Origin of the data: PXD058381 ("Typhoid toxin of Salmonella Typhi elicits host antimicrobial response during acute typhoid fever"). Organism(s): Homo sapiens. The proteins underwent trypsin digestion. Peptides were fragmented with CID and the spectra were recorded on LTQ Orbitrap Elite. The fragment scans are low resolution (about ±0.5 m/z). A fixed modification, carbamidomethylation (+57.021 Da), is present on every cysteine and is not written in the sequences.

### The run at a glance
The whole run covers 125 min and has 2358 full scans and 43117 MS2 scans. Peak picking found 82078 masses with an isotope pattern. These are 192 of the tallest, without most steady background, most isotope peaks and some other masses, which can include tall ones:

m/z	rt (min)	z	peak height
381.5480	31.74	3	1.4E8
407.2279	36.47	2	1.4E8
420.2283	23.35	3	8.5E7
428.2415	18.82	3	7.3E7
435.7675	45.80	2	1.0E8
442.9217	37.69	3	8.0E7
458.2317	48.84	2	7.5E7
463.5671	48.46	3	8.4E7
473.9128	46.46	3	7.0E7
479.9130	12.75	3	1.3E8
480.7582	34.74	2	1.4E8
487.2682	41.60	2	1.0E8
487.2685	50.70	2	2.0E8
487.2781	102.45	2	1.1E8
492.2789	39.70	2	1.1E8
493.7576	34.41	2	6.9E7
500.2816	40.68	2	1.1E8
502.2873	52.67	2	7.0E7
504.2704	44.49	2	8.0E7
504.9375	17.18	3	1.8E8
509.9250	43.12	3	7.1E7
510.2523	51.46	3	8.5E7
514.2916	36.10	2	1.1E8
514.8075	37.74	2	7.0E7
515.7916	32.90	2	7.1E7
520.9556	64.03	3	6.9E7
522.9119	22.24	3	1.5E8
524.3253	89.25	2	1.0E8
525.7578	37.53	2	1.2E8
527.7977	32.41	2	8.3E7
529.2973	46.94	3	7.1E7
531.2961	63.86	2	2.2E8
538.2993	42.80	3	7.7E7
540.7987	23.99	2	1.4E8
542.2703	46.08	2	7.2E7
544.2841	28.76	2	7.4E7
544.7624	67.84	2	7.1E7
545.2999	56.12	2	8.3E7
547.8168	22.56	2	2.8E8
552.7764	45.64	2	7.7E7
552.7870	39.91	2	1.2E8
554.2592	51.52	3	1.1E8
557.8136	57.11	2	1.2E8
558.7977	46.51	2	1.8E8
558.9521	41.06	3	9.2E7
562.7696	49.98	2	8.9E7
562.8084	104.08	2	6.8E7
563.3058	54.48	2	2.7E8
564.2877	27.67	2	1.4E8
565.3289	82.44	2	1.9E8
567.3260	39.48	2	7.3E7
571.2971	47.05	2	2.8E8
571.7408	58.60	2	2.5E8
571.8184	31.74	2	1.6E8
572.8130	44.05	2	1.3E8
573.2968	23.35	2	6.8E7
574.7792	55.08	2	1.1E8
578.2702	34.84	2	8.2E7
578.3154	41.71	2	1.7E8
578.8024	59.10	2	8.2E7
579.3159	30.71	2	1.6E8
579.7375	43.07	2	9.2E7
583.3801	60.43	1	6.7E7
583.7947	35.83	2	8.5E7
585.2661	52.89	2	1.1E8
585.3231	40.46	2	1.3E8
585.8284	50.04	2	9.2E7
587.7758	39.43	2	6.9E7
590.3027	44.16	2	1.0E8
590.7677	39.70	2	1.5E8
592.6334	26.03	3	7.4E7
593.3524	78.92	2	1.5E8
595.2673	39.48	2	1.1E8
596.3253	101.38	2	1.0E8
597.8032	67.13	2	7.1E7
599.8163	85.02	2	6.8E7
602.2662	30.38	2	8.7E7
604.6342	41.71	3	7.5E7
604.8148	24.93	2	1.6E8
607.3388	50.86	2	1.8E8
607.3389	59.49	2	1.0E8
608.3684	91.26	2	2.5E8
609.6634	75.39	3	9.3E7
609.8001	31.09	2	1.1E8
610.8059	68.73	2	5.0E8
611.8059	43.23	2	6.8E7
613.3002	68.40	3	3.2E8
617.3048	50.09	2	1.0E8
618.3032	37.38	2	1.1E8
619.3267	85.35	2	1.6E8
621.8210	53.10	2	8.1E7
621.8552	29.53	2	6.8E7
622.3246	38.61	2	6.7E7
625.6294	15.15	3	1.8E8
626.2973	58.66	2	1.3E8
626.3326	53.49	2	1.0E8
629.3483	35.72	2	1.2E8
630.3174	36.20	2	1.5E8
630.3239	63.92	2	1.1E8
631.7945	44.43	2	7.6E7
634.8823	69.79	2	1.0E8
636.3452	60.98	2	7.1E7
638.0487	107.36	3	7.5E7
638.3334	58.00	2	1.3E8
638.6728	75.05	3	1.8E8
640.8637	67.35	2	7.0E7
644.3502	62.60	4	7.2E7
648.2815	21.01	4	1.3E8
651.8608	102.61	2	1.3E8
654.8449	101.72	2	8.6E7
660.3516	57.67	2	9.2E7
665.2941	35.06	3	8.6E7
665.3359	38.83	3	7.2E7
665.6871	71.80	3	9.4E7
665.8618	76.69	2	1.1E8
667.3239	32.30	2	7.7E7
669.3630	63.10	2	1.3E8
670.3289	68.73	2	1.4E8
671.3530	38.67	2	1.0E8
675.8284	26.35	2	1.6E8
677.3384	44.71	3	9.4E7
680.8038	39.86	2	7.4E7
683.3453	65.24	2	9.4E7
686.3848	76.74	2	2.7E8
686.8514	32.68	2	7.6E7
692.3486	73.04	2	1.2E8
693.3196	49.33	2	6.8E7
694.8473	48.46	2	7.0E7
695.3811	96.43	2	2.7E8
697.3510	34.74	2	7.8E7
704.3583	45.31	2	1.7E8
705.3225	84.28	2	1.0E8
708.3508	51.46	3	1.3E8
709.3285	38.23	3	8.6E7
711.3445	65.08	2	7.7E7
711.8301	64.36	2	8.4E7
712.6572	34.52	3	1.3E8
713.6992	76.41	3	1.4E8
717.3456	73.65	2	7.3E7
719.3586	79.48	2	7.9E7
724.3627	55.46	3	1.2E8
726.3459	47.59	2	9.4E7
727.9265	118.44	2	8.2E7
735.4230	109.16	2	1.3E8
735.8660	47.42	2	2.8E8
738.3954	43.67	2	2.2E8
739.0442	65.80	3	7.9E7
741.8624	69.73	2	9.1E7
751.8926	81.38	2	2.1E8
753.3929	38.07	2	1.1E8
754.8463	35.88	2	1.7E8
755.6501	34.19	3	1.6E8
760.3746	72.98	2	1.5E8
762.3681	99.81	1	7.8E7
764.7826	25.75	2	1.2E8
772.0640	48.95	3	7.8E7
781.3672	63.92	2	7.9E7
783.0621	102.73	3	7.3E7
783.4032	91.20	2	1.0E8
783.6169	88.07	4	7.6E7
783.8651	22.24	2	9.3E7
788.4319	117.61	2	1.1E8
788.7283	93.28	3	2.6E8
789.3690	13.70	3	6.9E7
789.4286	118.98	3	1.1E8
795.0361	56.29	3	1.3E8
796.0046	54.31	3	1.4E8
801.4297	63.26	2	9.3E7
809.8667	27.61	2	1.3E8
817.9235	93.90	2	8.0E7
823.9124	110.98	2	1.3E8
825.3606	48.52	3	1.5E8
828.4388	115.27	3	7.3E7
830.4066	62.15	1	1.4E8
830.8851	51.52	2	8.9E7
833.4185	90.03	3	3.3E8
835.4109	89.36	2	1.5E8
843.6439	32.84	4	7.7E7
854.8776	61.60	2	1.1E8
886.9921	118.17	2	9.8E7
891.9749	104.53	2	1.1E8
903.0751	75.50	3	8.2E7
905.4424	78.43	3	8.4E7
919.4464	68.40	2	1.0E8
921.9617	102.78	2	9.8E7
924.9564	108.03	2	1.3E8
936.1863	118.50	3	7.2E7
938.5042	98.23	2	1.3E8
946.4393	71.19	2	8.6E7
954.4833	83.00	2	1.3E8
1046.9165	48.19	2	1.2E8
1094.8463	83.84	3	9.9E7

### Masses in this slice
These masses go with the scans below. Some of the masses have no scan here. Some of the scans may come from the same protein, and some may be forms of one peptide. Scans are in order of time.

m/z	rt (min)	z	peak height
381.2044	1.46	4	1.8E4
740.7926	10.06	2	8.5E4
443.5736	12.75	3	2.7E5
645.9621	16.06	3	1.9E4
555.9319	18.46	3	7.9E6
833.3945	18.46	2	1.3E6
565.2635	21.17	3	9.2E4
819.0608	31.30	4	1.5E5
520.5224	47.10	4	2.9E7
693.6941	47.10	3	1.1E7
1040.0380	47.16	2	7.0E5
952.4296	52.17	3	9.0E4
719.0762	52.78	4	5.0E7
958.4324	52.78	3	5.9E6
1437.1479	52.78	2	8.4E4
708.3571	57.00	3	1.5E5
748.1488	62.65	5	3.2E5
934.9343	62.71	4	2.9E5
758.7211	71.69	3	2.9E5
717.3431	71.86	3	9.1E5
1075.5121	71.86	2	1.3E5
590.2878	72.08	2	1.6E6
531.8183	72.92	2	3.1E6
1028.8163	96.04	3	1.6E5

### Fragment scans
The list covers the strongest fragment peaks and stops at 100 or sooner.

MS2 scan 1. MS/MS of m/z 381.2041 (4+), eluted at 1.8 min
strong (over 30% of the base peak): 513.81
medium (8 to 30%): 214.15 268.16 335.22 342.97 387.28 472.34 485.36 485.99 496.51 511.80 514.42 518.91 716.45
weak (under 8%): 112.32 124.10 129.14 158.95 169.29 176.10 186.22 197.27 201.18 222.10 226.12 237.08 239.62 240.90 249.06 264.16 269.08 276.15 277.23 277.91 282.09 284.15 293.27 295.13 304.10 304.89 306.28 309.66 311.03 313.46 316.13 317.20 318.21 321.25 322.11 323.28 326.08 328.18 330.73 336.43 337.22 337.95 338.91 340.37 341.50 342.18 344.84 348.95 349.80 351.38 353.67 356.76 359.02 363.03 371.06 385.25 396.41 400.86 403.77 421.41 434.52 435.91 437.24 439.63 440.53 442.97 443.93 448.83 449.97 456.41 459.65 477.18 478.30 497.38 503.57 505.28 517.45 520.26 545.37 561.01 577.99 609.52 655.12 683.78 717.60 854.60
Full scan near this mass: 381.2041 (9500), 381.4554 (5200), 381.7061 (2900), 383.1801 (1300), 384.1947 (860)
Top hit: RGPGKGPRPFHCR
ID confidence: secure
Other candidates: none
Protein: Histidine-rich glycoprotein (HRG, P04196)
What each peak is:
335.22	y2
472.34	y3
716.45	y5
485.36	y7++
513.81	y8++
342.97	y8+++
214.15	b2
496.51	b5
293.27	b3-H2O
717.60	y5 isotope

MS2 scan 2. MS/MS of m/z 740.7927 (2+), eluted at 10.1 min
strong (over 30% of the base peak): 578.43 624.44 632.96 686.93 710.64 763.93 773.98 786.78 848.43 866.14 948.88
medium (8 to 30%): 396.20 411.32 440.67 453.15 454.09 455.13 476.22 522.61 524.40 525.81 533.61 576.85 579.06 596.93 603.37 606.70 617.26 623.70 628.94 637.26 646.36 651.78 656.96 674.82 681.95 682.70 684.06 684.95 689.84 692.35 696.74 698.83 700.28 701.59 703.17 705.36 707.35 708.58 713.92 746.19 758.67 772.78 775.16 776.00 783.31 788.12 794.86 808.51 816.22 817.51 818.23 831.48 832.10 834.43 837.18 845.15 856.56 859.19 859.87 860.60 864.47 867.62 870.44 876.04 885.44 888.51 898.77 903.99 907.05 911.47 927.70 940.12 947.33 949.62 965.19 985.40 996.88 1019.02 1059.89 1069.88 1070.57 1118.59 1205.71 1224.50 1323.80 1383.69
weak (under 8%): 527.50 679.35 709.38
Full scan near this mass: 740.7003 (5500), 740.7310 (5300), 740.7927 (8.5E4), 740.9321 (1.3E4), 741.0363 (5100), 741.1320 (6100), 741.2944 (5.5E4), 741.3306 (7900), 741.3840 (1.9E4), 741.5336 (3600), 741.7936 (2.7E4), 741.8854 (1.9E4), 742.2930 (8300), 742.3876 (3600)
Top hit: not identified

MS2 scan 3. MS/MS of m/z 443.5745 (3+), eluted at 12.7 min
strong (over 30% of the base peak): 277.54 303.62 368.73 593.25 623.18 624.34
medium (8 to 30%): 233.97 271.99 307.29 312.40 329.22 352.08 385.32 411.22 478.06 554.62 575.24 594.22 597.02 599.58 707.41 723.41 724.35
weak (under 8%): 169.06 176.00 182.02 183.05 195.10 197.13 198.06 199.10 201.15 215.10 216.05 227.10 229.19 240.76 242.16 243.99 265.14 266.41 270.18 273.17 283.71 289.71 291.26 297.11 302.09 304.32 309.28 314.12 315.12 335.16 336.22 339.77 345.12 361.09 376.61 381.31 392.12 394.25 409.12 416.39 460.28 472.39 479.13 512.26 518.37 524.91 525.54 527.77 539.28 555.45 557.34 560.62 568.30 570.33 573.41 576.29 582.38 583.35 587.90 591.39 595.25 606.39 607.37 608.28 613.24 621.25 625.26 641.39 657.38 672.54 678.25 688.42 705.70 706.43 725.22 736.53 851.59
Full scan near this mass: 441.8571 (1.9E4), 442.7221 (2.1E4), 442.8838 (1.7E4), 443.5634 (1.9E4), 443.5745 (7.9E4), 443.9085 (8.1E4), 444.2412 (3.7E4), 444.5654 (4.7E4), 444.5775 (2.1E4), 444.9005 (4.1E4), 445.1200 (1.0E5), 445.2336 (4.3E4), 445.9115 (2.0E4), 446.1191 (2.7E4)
Top hit: SRSFDLLTPHR
ID confidence: secure
Other candidates: none
Protein: Arf-GAP with Rho-GAP domain, ANK repeat and PH domain-containing protein 3 (ARAP3, Q8WWN8)
What each peak is:
409.12	y3
623.18	y5
312.40	y5++
368.73	y6++
243.99	b2
478.06	b4
593.25	b5
575.24	b5-H2O
216.05	a2
479.13	b4 isotope
576.29	b5-H2O isotope
594.22	b5 isotope
624.34	y5 isotope

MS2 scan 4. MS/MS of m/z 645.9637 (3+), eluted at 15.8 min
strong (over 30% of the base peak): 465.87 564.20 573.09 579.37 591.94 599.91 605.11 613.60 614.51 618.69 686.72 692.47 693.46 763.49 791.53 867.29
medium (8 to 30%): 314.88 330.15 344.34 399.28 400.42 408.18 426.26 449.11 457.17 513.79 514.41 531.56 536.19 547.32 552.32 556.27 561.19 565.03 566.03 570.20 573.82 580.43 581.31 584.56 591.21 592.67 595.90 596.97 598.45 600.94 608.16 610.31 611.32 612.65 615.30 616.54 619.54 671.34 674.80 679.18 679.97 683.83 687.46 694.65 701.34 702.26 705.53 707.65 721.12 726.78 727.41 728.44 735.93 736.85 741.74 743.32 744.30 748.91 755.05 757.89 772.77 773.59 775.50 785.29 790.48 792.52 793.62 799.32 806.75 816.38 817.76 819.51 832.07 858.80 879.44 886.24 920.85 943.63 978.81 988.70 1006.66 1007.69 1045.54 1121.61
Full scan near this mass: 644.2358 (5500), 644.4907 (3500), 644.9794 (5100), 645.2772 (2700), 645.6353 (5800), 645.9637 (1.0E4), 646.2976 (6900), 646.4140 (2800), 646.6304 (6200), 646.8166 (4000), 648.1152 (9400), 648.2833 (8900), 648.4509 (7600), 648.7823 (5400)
Top hit: KCHTCQN[Deamidated]GGTVILM[Oxidation]DGK
ID confidence: probable
Other candidates: none
Protein: Complement component C9 (C9, P02748)
What each peak is:
579.37	y5
692.47	y6
791.53	y7
1006.66	y10
1121.61	y11
705.53	y13++
426.26	b3
344.34	b5++
465.87	b7++
573.09	b10++
735.93	b13++
867.29	b15++
580.43	y5 isotope
693.46	y6 isotope
792.52	y7 isotope
1007.69	y10 isotope

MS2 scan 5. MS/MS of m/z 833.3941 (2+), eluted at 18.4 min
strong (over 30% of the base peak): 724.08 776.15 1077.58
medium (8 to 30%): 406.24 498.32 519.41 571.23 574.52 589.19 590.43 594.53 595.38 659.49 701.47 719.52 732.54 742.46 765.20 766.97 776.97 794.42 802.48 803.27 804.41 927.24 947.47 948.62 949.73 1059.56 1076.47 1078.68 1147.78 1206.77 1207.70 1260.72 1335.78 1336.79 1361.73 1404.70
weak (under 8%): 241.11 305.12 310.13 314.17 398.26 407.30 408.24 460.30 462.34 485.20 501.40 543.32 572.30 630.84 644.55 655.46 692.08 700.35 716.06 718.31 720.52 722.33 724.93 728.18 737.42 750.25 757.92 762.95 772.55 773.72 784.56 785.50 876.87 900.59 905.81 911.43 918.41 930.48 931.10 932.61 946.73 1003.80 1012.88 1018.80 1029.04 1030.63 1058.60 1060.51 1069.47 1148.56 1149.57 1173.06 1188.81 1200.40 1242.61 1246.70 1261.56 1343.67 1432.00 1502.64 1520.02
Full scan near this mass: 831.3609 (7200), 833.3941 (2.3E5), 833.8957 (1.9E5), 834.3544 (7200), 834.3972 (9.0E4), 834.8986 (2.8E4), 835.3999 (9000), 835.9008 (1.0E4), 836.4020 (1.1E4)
Top hit: DSQEEEKTEALTSAK
ID confidence: secure
Other candidates: none
Protein: Gelsolin (GSN, P06396)
What each peak is:
406.24	y4
519.41	y5
590.43	y6
719.52	y7
948.62	y9
1077.58	y10
1206.77	y11
1335.78	y12
732.54	y13++
776.15	y14++
460.30	b4
589.19	b5
718.31	b6
947.47	b8
1076.47	b9
574.52	b10++
1260.72	b11
1361.73	b12
501.40	y5-H2O
802.48	y8-H2O
1188.81	y11-H2O
659.49	y12-H2O++
766.97	y14-H2O++
314.17	b3-NH3
571.23	b5-H2O
700.35	b6-H2O
930.48	b8-NH3
1058.60	b9-H2O
1059.56	b9-NH3
1242.61	b11-H2O
1343.67	b12-H2O
701.47	y7-H2O or b6-NH3
720.52	y7 isotope
1060.51	b9-NH3 isotope
1078.68	y10 isotope
1207.70	y11 isotope
1261.56	b11 isotope
1336.79	y12 isotope

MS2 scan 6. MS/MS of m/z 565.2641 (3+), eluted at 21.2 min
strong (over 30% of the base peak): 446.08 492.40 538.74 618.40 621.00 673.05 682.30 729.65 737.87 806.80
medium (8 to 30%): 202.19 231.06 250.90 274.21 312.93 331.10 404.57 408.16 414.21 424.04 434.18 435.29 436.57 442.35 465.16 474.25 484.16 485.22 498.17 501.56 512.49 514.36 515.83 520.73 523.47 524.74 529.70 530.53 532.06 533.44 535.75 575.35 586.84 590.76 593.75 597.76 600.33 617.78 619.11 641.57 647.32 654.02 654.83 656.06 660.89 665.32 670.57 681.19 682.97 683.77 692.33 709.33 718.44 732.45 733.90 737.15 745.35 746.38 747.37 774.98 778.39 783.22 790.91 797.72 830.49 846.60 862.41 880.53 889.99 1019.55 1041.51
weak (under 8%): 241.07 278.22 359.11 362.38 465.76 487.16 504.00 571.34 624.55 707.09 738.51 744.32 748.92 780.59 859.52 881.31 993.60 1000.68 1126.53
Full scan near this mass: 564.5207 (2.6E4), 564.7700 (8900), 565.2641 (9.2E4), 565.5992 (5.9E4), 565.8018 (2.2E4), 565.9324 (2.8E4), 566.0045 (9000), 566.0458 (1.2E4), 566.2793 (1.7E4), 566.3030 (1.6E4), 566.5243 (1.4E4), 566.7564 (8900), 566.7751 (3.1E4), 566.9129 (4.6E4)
Relative to scan 5, this peptide measures about 28.00 Da heavier. Moved by the same mass, divided by the ion's charge: that scan's y4 to 434.18, y6 to 618.40, y7 to 747.37, y13++ to 746.38.
Top hit: DSQEEEKTEALTS[Formyl]AK
ID confidence: favoured
Other candidates: DSQEEEKTEALT[Formyl]SAK (outside chance)
Localization is not certain.
Protein: Gelsolin (GSN, P06396)
What each peak is (first sequence):
434.18	y4
618.40	y6
747.37	y7
617.78	y11++
682.30	y12++
746.38	y13++
331.10	b3
474.25	b8++
538.74	b9++
600.33	y6-H2O

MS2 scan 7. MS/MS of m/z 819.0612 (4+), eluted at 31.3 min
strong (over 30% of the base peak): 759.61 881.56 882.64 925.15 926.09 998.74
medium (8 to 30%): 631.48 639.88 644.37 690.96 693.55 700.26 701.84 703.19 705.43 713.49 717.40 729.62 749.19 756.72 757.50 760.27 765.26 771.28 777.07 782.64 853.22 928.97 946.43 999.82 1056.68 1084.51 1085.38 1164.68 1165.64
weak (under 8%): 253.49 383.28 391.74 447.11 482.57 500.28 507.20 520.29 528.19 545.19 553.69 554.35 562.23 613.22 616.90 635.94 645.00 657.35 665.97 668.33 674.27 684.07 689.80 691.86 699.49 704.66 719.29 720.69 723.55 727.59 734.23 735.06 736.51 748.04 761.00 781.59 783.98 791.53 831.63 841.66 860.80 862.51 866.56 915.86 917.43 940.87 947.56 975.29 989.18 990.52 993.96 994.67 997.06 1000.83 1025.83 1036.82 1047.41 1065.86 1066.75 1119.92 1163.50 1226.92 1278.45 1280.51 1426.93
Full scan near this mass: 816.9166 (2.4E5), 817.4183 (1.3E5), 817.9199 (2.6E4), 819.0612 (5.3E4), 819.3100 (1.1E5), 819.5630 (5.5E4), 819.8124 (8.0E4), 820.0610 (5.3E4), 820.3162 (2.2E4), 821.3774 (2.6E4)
Top hit: LRCN[Deamidated]GDNDCGDFSDEDDCESEPRPPCR
ID confidence: secure
Other candidates: none
Protein: Complement component C9 (C9, P02748)
What each peak is:
782.64	y6
644.37	y10++
701.84	y11++
759.61	y12++
881.56	y14++
925.15	y15++
998.74	y16++
1084.51	y18++
1164.68	y19++
777.07	y19+++
853.22	y21+++
545.19	b4
717.40	b6
946.43	b8
1163.50	b10
1278.45	b11
639.88	b11++
713.49	b12++
756.72	b13++
993.96	b17++
668.33	y5-NH3
765.26	y6-NH3
528.19	b4-NH3
700.26	b6-NH3
947.56	b8 isotope

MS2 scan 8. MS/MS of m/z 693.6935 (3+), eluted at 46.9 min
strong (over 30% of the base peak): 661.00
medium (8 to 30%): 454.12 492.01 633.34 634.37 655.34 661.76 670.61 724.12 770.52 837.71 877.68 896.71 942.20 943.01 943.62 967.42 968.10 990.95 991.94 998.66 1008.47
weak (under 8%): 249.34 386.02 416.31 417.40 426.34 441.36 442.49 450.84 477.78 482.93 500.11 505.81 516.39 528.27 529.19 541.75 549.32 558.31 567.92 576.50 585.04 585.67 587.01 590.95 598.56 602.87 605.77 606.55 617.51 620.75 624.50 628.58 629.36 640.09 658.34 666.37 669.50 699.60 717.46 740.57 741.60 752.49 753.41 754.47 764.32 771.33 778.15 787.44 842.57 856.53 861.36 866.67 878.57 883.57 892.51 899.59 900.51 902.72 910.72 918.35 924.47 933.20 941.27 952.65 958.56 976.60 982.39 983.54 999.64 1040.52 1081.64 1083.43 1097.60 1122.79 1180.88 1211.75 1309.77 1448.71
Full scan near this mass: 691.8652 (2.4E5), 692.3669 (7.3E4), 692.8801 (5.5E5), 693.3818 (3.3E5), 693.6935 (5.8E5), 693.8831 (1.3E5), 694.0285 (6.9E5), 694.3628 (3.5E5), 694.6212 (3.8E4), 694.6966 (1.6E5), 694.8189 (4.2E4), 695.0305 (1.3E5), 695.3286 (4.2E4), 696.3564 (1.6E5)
Top hit: VPEARPNSMVVEHPEFLK
ID confidence: secure
Other candidates: none
Protein: Gelsolin (GSN, P06396)
What each peak is:
633.34	y5
770.52	y6
899.59	y7
998.66	y8
1097.60	y9
877.68	y15++
942.20	y16++
990.95	y17++
661.00	y17+++
492.01	b9++
1081.64	b10
590.95	b11++
1309.77	b12
655.34	b12++
724.12	b13++
967.42	b17++
752.49	y6-H2O
634.37	y5 isotope
771.33	y6 isotope
999.64	y8 isotope

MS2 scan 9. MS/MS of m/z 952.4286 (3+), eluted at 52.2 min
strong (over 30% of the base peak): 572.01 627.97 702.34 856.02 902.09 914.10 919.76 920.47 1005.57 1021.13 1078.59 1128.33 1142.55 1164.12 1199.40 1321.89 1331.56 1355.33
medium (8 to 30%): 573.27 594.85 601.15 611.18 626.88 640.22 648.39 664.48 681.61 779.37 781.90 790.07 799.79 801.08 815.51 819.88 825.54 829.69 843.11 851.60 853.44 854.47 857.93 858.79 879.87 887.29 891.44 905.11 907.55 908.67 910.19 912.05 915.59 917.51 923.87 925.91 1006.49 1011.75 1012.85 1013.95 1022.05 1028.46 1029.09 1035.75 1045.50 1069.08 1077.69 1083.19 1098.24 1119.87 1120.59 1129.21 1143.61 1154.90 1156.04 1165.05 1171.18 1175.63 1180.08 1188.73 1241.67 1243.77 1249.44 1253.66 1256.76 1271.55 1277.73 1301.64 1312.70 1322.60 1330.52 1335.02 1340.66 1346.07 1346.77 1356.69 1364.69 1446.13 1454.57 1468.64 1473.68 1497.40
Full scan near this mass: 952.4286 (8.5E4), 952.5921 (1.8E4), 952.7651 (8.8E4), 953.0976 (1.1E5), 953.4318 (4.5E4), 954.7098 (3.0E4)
Top hit: VPFDAATLHTSTAMAAQHGMDDD[Dehydrated]GTGQK
ID confidence: outside chance
Other candidates: VPFDAATLHTSTAMAAQHGMDD[Dehydrated]DGTGQK (outside chance); VPFDAATLHTSTAMAAQHGMDDDGT[Dehydrated]GQK (outside chance); VPFDAATLHTSTAMAAQHGMD[Dehydrated]DDGTGQK (outside chance)
Localization is not certain.
Protein: Gelsolin (GSN, P06396)
What each peak is (first sequence):
1005.57	y10
1142.55	y11
572.01	y11++
902.09	y18++
1021.13	y20++
1128.33	y22++
1199.40	y24++
1256.76	y25++
919.76	y27+++
815.51	b8
1241.67	b12
1312.70	b13
925.91	b18++
1355.33	b27++
702.34	y7 or b7
1077.69	y21++ or b21++
1006.49	y10 isotope
1143.61	y11 isotope

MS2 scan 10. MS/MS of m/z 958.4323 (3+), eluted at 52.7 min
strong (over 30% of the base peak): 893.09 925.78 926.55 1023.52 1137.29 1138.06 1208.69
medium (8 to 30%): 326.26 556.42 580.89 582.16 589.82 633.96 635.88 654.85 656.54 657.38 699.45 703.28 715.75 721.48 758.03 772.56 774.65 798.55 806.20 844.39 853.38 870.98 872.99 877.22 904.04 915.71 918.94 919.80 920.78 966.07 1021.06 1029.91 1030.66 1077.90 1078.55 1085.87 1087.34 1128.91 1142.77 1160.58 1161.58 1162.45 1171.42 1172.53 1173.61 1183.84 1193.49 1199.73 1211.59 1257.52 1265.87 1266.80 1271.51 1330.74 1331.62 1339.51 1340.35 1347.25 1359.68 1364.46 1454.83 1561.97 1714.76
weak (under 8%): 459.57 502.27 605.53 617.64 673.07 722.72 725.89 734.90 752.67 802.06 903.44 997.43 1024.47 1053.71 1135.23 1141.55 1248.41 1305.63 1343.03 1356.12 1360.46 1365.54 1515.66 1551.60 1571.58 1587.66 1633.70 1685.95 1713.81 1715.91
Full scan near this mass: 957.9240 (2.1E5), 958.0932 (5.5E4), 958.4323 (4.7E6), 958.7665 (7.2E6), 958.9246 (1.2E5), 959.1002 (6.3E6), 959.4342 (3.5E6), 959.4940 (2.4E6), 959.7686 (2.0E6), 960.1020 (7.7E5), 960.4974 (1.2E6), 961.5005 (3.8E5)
Top hit: VPFDAATLHTSTAMAAQHGMDDDGTGQK
ID confidence: secure
Other candidates: none
Protein: Gelsolin (GSN, P06396)
What each peak is:
605.53	y6
1023.52	y10
1160.58	y11
580.89	y11++
1359.68	y13
715.75	y14++
1029.91	y20++
1137.29	y22++
1265.87	y25++
844.39	y25+++
1339.51	y26++
893.09	y26+++
1053.71	b10
758.03	b15++
1713.81	b17
1135.23	b22++
1364.46	b27++
703.28	y7-NH3
772.56	y15-H2O++
326.26	b3-H2O
1183.84	b23-H2O++
502.27	a5
925.78	y27+++ or b18++
1077.90	b21++ or y21-H2O++
1271.51	b25++ or y12-NH3
1024.47	y10 isotope
1161.58	y11 isotope

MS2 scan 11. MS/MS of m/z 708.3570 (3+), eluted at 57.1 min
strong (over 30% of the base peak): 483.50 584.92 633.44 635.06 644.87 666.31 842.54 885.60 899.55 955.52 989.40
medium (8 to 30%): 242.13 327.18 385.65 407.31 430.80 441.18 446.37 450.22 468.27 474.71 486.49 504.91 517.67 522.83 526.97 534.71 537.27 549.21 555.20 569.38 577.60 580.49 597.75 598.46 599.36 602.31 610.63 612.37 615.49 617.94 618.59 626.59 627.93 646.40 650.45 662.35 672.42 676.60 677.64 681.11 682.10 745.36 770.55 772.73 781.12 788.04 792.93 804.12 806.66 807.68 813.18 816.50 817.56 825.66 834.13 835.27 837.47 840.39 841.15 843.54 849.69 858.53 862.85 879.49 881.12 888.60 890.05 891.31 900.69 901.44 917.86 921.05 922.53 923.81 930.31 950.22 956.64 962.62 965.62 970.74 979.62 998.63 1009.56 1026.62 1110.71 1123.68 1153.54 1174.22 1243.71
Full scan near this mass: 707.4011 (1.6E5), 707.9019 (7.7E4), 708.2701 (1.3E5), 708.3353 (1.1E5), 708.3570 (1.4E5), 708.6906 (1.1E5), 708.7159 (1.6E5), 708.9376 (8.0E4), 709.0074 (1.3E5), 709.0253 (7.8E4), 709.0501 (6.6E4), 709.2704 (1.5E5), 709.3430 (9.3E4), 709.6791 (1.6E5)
Compared with scan 8, the neutral mass is about 43.99 Da heavier. Shared peaks include that scan's y5, y6 and y7. Moved by the same mass, divided by the ion's charge: scan 8's b12++ to 677.64, b17++ to 989.40.
Top hit: [Formyl]-VPEARPNSM[Oxidation]VVEHPEFLK
ID confidence: probable
Other candidates: none
Protein: Gelsolin (GSN, P06396)
What each peak is:
407.31	y3
633.44	y5
770.55	y6
899.55	y7
549.21	y9++
885.60	y15++
950.22	y16++
879.49	b8
1026.62	b9
677.64	b12++
989.40	b17++
666.31	y11++ or y17+++
998.63	y8 or y17++
900.69	y7 isotope

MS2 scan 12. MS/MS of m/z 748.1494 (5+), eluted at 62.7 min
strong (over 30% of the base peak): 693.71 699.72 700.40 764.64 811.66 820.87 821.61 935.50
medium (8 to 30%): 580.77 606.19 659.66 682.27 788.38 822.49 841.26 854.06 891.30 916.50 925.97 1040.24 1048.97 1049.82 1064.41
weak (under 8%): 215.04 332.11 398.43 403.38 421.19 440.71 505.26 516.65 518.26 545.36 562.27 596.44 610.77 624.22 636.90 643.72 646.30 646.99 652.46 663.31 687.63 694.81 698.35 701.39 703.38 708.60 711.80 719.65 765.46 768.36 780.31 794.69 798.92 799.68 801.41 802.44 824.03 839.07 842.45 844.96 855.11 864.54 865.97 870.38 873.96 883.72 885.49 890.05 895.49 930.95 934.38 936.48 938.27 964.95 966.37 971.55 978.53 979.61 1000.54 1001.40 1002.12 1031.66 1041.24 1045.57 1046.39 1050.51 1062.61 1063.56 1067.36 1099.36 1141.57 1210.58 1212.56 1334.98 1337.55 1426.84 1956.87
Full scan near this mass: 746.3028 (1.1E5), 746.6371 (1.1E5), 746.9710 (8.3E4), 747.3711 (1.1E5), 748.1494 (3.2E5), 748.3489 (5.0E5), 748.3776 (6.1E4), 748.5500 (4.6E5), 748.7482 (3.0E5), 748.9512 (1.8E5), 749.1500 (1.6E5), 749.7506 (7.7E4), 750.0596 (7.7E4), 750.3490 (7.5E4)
Top hit: DHSHGPPLPQGPPPLLPMSCSSCQHATFGTNGAQR
ID confidence: probable
Other candidates: none
Protein: Histidine-rich glycoprotein (HRG, P04196)
What each peak is:
545.36	y5
646.30	y6
703.38	y7
580.77	y11++
1000.54	y18++
1048.97	y19++
699.72	y19+++
1210.58	y22++
841.26	b8
562.27	b11++
659.66	b13++
764.64	b15++
820.87	b16++
978.53	b19++
1141.57	y11-H2O
693.71	y19-H2O+++
854.06	b24-H2O+++
811.66	y15++ or b23-H2O+++
891.30	y25+++ or y16++
925.97	b18-H2O++ or y17-H2O++
1040.24	y19-H2O++ or y19-NH3++
842.45	b8 isotope

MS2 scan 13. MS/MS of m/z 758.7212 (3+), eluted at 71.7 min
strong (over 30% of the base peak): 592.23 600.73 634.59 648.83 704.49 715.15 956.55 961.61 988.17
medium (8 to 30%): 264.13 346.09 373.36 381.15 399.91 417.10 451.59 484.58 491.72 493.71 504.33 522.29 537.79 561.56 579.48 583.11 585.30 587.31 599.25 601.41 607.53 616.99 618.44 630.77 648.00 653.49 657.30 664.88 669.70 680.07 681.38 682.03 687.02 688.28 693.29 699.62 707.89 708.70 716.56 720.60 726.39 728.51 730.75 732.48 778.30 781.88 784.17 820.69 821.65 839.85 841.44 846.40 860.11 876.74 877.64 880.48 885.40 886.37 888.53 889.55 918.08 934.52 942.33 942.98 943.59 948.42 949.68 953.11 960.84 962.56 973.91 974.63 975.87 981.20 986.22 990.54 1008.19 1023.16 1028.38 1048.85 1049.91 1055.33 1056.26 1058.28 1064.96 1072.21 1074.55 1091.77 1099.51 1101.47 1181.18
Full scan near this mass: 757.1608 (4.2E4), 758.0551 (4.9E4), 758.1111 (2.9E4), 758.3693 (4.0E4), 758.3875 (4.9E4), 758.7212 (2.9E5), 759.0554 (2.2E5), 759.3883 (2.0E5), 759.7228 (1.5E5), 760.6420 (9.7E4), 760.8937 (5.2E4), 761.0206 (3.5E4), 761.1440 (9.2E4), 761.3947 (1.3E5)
Top hit: unknown

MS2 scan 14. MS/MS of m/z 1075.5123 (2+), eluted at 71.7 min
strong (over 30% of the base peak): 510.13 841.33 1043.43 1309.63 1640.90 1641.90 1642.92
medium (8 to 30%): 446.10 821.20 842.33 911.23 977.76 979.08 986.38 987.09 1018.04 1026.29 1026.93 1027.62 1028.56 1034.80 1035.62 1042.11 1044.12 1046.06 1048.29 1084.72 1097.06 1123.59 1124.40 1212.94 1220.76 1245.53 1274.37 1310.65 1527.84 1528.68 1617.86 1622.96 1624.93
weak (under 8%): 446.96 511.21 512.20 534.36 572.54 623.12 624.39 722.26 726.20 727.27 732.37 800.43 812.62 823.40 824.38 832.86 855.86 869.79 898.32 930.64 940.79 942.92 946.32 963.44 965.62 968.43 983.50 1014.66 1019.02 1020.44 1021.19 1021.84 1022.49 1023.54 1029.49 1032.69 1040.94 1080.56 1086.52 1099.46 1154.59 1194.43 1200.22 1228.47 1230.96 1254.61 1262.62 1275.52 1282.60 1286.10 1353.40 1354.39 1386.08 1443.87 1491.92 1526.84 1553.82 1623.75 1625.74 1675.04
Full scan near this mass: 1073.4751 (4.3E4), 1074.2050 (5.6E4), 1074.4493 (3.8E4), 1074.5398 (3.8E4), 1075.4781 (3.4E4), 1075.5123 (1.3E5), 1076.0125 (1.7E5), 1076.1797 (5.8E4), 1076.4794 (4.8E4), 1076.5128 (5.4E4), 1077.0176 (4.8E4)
Top hit: DHSHGPPLPQGPPPLLPM[Oxidation]SC
ID confidence: secure
Other candidates: none
Protein: Histidine-rich glycoprotein (HRG, P04196)
What each peak is:
510.13	y4
1027.62	y9
1084.72	y10
1309.63	y12
1018.04	y19++
841.33	b8
1123.59	b11
1220.76	b12
1527.84	b15
1640.90	b16
821.20	b16++
823.40	b8-H2O
1622.96	b16-H2O
511.21	y4 isotope
842.33	b8 isotope
1028.56	y9 isotope
1124.40	b11 isotope
1310.65	y12 isotope
1528.68	b15 isotope
1641.90	b16 isotope

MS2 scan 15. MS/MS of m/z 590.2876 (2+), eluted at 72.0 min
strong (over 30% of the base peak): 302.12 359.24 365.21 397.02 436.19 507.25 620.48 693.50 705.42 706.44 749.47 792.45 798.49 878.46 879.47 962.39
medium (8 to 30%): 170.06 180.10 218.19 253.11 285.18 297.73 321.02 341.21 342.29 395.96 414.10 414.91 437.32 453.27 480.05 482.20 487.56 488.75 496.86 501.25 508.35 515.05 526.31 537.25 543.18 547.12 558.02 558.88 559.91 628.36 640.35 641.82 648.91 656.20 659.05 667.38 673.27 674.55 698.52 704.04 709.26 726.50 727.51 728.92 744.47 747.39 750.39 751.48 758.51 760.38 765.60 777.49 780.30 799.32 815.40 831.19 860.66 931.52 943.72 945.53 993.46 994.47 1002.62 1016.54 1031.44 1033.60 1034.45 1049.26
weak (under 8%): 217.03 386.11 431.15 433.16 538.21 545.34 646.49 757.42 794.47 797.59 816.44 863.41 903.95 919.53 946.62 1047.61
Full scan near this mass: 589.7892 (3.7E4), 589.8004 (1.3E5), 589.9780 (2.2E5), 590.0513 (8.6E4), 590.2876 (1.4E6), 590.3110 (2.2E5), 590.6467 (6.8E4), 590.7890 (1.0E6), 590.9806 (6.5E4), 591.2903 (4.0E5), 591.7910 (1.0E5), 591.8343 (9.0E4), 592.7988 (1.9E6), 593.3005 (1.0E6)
Top hit: WDEELAAFAK
ID confidence: secure
Other candidates: none
Protein: Peptidase inhibitor 16 (PI16, Q6UXB8)
What each peak is:
218.19	y2
365.21	y3
436.19	y4
507.25	y5
620.48	y6
749.47	y7
878.46	y8
993.46	y9
302.12	b2
431.15	b3
673.27	b5
815.40	b7
962.39	b8
437.32	y4 isotope
508.35	y5 isotope
750.39	y7 isotope
816.44	b7 isotope
879.47	y8 isotope
994.47	y9 isotope

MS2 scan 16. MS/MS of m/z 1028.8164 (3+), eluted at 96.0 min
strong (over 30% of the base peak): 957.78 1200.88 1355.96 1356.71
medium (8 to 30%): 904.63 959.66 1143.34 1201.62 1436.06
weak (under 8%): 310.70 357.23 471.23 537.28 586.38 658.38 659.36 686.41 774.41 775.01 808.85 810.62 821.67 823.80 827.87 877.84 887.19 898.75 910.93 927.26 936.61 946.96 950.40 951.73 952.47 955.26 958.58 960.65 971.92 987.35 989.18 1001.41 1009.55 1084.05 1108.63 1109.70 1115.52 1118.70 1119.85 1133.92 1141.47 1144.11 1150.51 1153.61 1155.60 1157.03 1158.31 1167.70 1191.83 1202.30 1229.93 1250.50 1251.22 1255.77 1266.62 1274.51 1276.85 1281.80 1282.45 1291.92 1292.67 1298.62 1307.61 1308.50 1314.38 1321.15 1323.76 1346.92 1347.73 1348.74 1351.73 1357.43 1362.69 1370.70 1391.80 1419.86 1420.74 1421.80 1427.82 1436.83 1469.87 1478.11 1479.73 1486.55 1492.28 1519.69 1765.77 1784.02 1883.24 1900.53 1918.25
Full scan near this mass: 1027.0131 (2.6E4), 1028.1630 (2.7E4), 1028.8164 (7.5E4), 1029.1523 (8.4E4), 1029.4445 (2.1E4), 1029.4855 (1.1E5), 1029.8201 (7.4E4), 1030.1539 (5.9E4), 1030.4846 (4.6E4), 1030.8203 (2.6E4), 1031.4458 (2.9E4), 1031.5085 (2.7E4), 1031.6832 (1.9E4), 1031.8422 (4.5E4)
Top hit: ITCPNVDGYFPSSVKPTITWYMGCYK
ID confidence: secure
Other candidates: none
Protein: Interleukin-1 receptor accessory protein (IL1RAP, Q9NPH3)
What each peak is:
658.38	y5
1108.63	y8
1419.86	y11
959.66	y16++
1143.34	y19++
1200.88	y20++
1250.50	y21++
1307.61	y22++
1355.96	y23++
1436.06	y24++
957.78	y24+++
1167.70	b10
989.18	b18++
1346.92	y23-H2O++
357.23	b3-H2O
1150.51	b10-NH3

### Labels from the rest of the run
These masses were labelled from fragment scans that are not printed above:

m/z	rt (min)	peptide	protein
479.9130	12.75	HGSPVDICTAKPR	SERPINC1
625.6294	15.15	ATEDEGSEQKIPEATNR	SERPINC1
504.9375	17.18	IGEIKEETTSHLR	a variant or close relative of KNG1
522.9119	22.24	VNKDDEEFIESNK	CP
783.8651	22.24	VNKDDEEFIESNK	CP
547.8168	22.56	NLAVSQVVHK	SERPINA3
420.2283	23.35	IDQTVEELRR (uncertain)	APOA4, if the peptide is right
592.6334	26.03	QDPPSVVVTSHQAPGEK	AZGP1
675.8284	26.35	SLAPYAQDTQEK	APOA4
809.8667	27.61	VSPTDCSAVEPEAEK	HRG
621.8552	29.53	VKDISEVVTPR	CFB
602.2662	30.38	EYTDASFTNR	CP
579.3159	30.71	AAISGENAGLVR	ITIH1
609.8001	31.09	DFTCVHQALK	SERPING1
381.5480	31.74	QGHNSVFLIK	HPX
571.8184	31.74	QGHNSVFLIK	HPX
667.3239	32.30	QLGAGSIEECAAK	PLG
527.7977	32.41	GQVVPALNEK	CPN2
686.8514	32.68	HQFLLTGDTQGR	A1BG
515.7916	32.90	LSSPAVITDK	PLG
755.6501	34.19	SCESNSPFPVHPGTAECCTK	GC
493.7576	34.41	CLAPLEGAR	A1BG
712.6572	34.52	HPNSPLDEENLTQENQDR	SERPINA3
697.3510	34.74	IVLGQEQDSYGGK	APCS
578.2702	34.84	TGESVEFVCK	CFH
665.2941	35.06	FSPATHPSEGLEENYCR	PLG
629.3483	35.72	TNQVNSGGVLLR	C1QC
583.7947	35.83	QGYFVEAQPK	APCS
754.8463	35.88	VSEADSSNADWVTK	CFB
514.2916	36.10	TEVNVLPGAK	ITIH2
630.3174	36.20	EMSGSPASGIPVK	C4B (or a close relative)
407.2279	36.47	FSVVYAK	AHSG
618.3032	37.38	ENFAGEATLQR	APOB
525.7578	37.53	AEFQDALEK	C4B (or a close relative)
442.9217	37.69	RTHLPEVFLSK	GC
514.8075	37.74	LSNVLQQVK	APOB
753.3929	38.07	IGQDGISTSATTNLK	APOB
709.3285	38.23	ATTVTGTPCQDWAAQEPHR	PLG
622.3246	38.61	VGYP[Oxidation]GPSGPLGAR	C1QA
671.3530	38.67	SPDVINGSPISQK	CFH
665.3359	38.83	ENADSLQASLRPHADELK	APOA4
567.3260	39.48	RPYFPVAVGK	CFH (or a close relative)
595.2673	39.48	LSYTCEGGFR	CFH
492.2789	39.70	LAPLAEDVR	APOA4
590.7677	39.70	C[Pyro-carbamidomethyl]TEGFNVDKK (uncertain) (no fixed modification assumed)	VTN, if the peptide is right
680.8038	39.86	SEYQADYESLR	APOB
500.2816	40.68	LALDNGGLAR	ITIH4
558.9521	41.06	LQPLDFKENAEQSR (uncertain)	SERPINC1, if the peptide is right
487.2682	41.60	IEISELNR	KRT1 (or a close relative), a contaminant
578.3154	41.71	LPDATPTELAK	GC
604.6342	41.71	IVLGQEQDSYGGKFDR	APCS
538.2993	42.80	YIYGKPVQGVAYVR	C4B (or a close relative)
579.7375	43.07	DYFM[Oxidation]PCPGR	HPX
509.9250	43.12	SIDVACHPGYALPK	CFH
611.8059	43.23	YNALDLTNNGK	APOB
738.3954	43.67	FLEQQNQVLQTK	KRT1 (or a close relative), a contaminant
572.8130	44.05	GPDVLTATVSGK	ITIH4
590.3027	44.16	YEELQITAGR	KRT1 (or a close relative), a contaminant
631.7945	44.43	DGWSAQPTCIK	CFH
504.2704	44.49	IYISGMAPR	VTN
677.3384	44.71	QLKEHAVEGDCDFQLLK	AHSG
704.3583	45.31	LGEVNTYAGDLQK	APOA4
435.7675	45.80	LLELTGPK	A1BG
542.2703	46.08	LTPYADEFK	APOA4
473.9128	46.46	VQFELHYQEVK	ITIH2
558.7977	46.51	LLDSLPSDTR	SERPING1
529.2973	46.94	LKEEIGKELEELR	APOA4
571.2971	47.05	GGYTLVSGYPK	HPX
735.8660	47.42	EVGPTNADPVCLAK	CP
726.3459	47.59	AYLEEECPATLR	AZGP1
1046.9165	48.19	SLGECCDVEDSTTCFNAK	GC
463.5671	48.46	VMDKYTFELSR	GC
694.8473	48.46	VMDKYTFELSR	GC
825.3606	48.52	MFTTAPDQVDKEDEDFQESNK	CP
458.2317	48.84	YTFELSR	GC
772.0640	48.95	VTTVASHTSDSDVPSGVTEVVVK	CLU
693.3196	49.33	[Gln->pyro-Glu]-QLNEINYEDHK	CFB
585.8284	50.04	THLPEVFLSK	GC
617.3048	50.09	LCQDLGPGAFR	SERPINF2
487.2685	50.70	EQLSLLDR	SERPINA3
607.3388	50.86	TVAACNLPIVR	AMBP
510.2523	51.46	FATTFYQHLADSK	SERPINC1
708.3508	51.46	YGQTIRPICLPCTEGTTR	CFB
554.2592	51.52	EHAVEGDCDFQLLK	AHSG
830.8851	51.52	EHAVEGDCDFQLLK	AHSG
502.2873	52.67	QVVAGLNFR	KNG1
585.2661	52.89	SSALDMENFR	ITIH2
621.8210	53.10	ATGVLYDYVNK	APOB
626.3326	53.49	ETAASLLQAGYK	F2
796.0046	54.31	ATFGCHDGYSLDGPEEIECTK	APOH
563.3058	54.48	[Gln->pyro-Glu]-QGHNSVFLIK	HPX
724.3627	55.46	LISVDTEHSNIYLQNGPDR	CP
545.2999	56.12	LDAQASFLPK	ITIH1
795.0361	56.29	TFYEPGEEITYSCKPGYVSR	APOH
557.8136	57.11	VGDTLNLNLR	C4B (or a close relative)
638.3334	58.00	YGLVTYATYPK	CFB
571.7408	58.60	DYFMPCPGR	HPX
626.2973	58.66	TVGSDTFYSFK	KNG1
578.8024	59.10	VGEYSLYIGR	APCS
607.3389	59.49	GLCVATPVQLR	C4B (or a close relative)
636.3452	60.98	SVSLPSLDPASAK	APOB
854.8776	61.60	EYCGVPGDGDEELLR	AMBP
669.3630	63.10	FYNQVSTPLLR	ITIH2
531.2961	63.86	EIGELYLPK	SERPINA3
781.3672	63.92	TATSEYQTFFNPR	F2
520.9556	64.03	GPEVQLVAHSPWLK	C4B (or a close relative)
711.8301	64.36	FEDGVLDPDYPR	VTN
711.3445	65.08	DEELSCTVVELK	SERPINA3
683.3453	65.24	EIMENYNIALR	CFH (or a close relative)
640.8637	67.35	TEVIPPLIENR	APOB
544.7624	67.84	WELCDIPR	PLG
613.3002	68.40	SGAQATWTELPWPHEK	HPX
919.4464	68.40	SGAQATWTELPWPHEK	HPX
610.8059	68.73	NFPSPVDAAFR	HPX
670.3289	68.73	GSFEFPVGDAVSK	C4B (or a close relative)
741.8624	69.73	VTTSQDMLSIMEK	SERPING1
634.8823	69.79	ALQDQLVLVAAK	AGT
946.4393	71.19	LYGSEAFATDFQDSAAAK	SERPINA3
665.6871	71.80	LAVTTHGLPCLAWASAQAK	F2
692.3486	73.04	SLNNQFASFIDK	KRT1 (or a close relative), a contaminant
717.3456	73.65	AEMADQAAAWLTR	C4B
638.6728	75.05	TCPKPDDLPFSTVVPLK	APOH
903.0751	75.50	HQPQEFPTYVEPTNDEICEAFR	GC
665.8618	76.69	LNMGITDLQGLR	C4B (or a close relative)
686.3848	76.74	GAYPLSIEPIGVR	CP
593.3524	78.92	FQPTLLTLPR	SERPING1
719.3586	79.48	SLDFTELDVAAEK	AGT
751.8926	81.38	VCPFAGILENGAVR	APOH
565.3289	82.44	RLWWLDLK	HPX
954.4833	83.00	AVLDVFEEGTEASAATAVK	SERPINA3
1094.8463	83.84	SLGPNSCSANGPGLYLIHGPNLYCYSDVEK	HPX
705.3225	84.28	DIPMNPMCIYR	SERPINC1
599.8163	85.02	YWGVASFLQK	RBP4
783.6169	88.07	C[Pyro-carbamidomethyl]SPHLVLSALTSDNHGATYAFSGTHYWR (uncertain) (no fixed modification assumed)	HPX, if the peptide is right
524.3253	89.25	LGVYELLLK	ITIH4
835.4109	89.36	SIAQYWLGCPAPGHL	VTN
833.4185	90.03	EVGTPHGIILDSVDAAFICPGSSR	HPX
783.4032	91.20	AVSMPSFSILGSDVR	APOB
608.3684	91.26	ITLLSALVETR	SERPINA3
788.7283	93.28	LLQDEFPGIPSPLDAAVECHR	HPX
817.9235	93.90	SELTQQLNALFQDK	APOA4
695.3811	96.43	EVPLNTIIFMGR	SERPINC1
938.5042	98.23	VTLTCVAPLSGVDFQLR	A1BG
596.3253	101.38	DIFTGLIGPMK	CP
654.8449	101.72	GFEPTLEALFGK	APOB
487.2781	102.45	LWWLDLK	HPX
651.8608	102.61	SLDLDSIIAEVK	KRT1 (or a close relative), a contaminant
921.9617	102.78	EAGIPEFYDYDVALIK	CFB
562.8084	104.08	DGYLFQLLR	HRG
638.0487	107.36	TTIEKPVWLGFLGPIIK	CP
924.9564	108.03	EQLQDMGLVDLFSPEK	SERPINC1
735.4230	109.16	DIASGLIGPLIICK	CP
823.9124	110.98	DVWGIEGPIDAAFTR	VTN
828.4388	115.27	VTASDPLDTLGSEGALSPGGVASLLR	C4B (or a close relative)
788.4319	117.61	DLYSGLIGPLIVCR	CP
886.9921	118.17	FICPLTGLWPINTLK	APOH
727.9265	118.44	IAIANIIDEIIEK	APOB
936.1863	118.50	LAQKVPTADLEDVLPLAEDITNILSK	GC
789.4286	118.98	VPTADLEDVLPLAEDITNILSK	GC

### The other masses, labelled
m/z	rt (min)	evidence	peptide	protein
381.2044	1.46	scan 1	RGPGKGPRPFHCR	HRG
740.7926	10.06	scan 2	unassigned	-
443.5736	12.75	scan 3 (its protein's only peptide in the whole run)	SRSFDLLTPHR	ARAP3 (rests on one peptide)
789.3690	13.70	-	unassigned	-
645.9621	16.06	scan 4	KCHTCQN[Deamidated]GGTVILM[Oxidation]DGK	C9
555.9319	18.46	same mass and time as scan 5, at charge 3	DSQEEEKTEALTSAK	GSN
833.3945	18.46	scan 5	DSQEEEKTEALTSAK	GSN
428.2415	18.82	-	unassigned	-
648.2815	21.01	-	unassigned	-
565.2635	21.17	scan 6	DSQEEEKTEALTS[Formyl]AK (site uncertain)	GSN
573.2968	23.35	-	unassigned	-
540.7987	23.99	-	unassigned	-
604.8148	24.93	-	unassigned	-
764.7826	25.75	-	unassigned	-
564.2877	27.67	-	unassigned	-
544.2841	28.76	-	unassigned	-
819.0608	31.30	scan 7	LRCN[Deamidated]GDNDCGDFSDEDDCESEPRPPCR	C9
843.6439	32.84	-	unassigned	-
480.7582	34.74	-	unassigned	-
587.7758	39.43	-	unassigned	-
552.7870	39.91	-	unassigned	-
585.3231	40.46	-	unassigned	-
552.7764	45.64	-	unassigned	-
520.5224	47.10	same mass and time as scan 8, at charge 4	VPEARPNSMVVEHPEFLK	GSN
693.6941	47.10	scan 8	VPEARPNSMVVEHPEFLK	GSN
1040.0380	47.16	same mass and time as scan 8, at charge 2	VPEARPNSMVVEHPEFLK	GSN
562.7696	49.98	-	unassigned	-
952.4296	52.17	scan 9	VPFDAATLHTSTAMAAQHGMDDD[Dehydrated]GTGQK (site uncertain)	GSN
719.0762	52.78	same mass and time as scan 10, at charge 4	VPFDAATLHTSTAMAAQHGMDDDGTGQK	GSN
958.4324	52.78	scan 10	VPFDAATLHTSTAMAAQHGMDDDGTGQK	GSN
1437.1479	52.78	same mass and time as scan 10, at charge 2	VPFDAATLHTSTAMAAQHGMDDDGTGQK	GSN
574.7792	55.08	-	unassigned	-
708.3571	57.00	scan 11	[Formyl]-VPEARPNSM[Oxidation]VVEHPEFLK	GSN
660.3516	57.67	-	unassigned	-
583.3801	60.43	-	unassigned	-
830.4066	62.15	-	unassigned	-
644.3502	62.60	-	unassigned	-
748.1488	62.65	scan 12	DHSHGPPLPQGPPPLLPMSCSSCQHATFGTNGAQR	HRG
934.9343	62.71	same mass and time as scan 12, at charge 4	DHSHGPPLPQGPPPLLPMSCSSCQHATFGTNGAQR	HRG
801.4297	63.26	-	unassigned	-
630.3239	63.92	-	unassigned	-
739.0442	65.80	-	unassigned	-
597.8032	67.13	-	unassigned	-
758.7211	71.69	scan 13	unassigned	-
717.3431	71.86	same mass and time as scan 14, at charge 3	DHSHGPPLPQGPPPLLPM[Oxidation]SC	HRG
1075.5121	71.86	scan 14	DHSHGPPLPQGPPPLLPM[Oxidation]SC	HRG
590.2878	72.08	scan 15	WDEELAAFAK	PI16
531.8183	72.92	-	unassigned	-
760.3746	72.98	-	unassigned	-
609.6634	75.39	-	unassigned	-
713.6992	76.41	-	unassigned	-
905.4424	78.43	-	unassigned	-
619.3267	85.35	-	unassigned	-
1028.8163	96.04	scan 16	ITCPNVDGYFPSSVKPTITWYMGCYK	IL1RAP
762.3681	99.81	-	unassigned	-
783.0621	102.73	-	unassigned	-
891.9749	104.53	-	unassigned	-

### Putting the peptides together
- Scans 1, 12 and 14: 3 peptides of Histidine-rich glycoprotein (HRG, P04196). These scans cover residues 305-339 and 441-453 of its 525 residues.
- Scans 4 and 7: 2 peptides of Complement component C9 (C9, P02748). These scans cover residues 117-143 and 509-525 of its 559 residues.
- Scans 5, 6, 8, 9, 10 and 11: 3 peptides of Gelsolin (GSN, P06396). These scans cover residues 44-61, 420-447 and 714-728 of its 782 residues.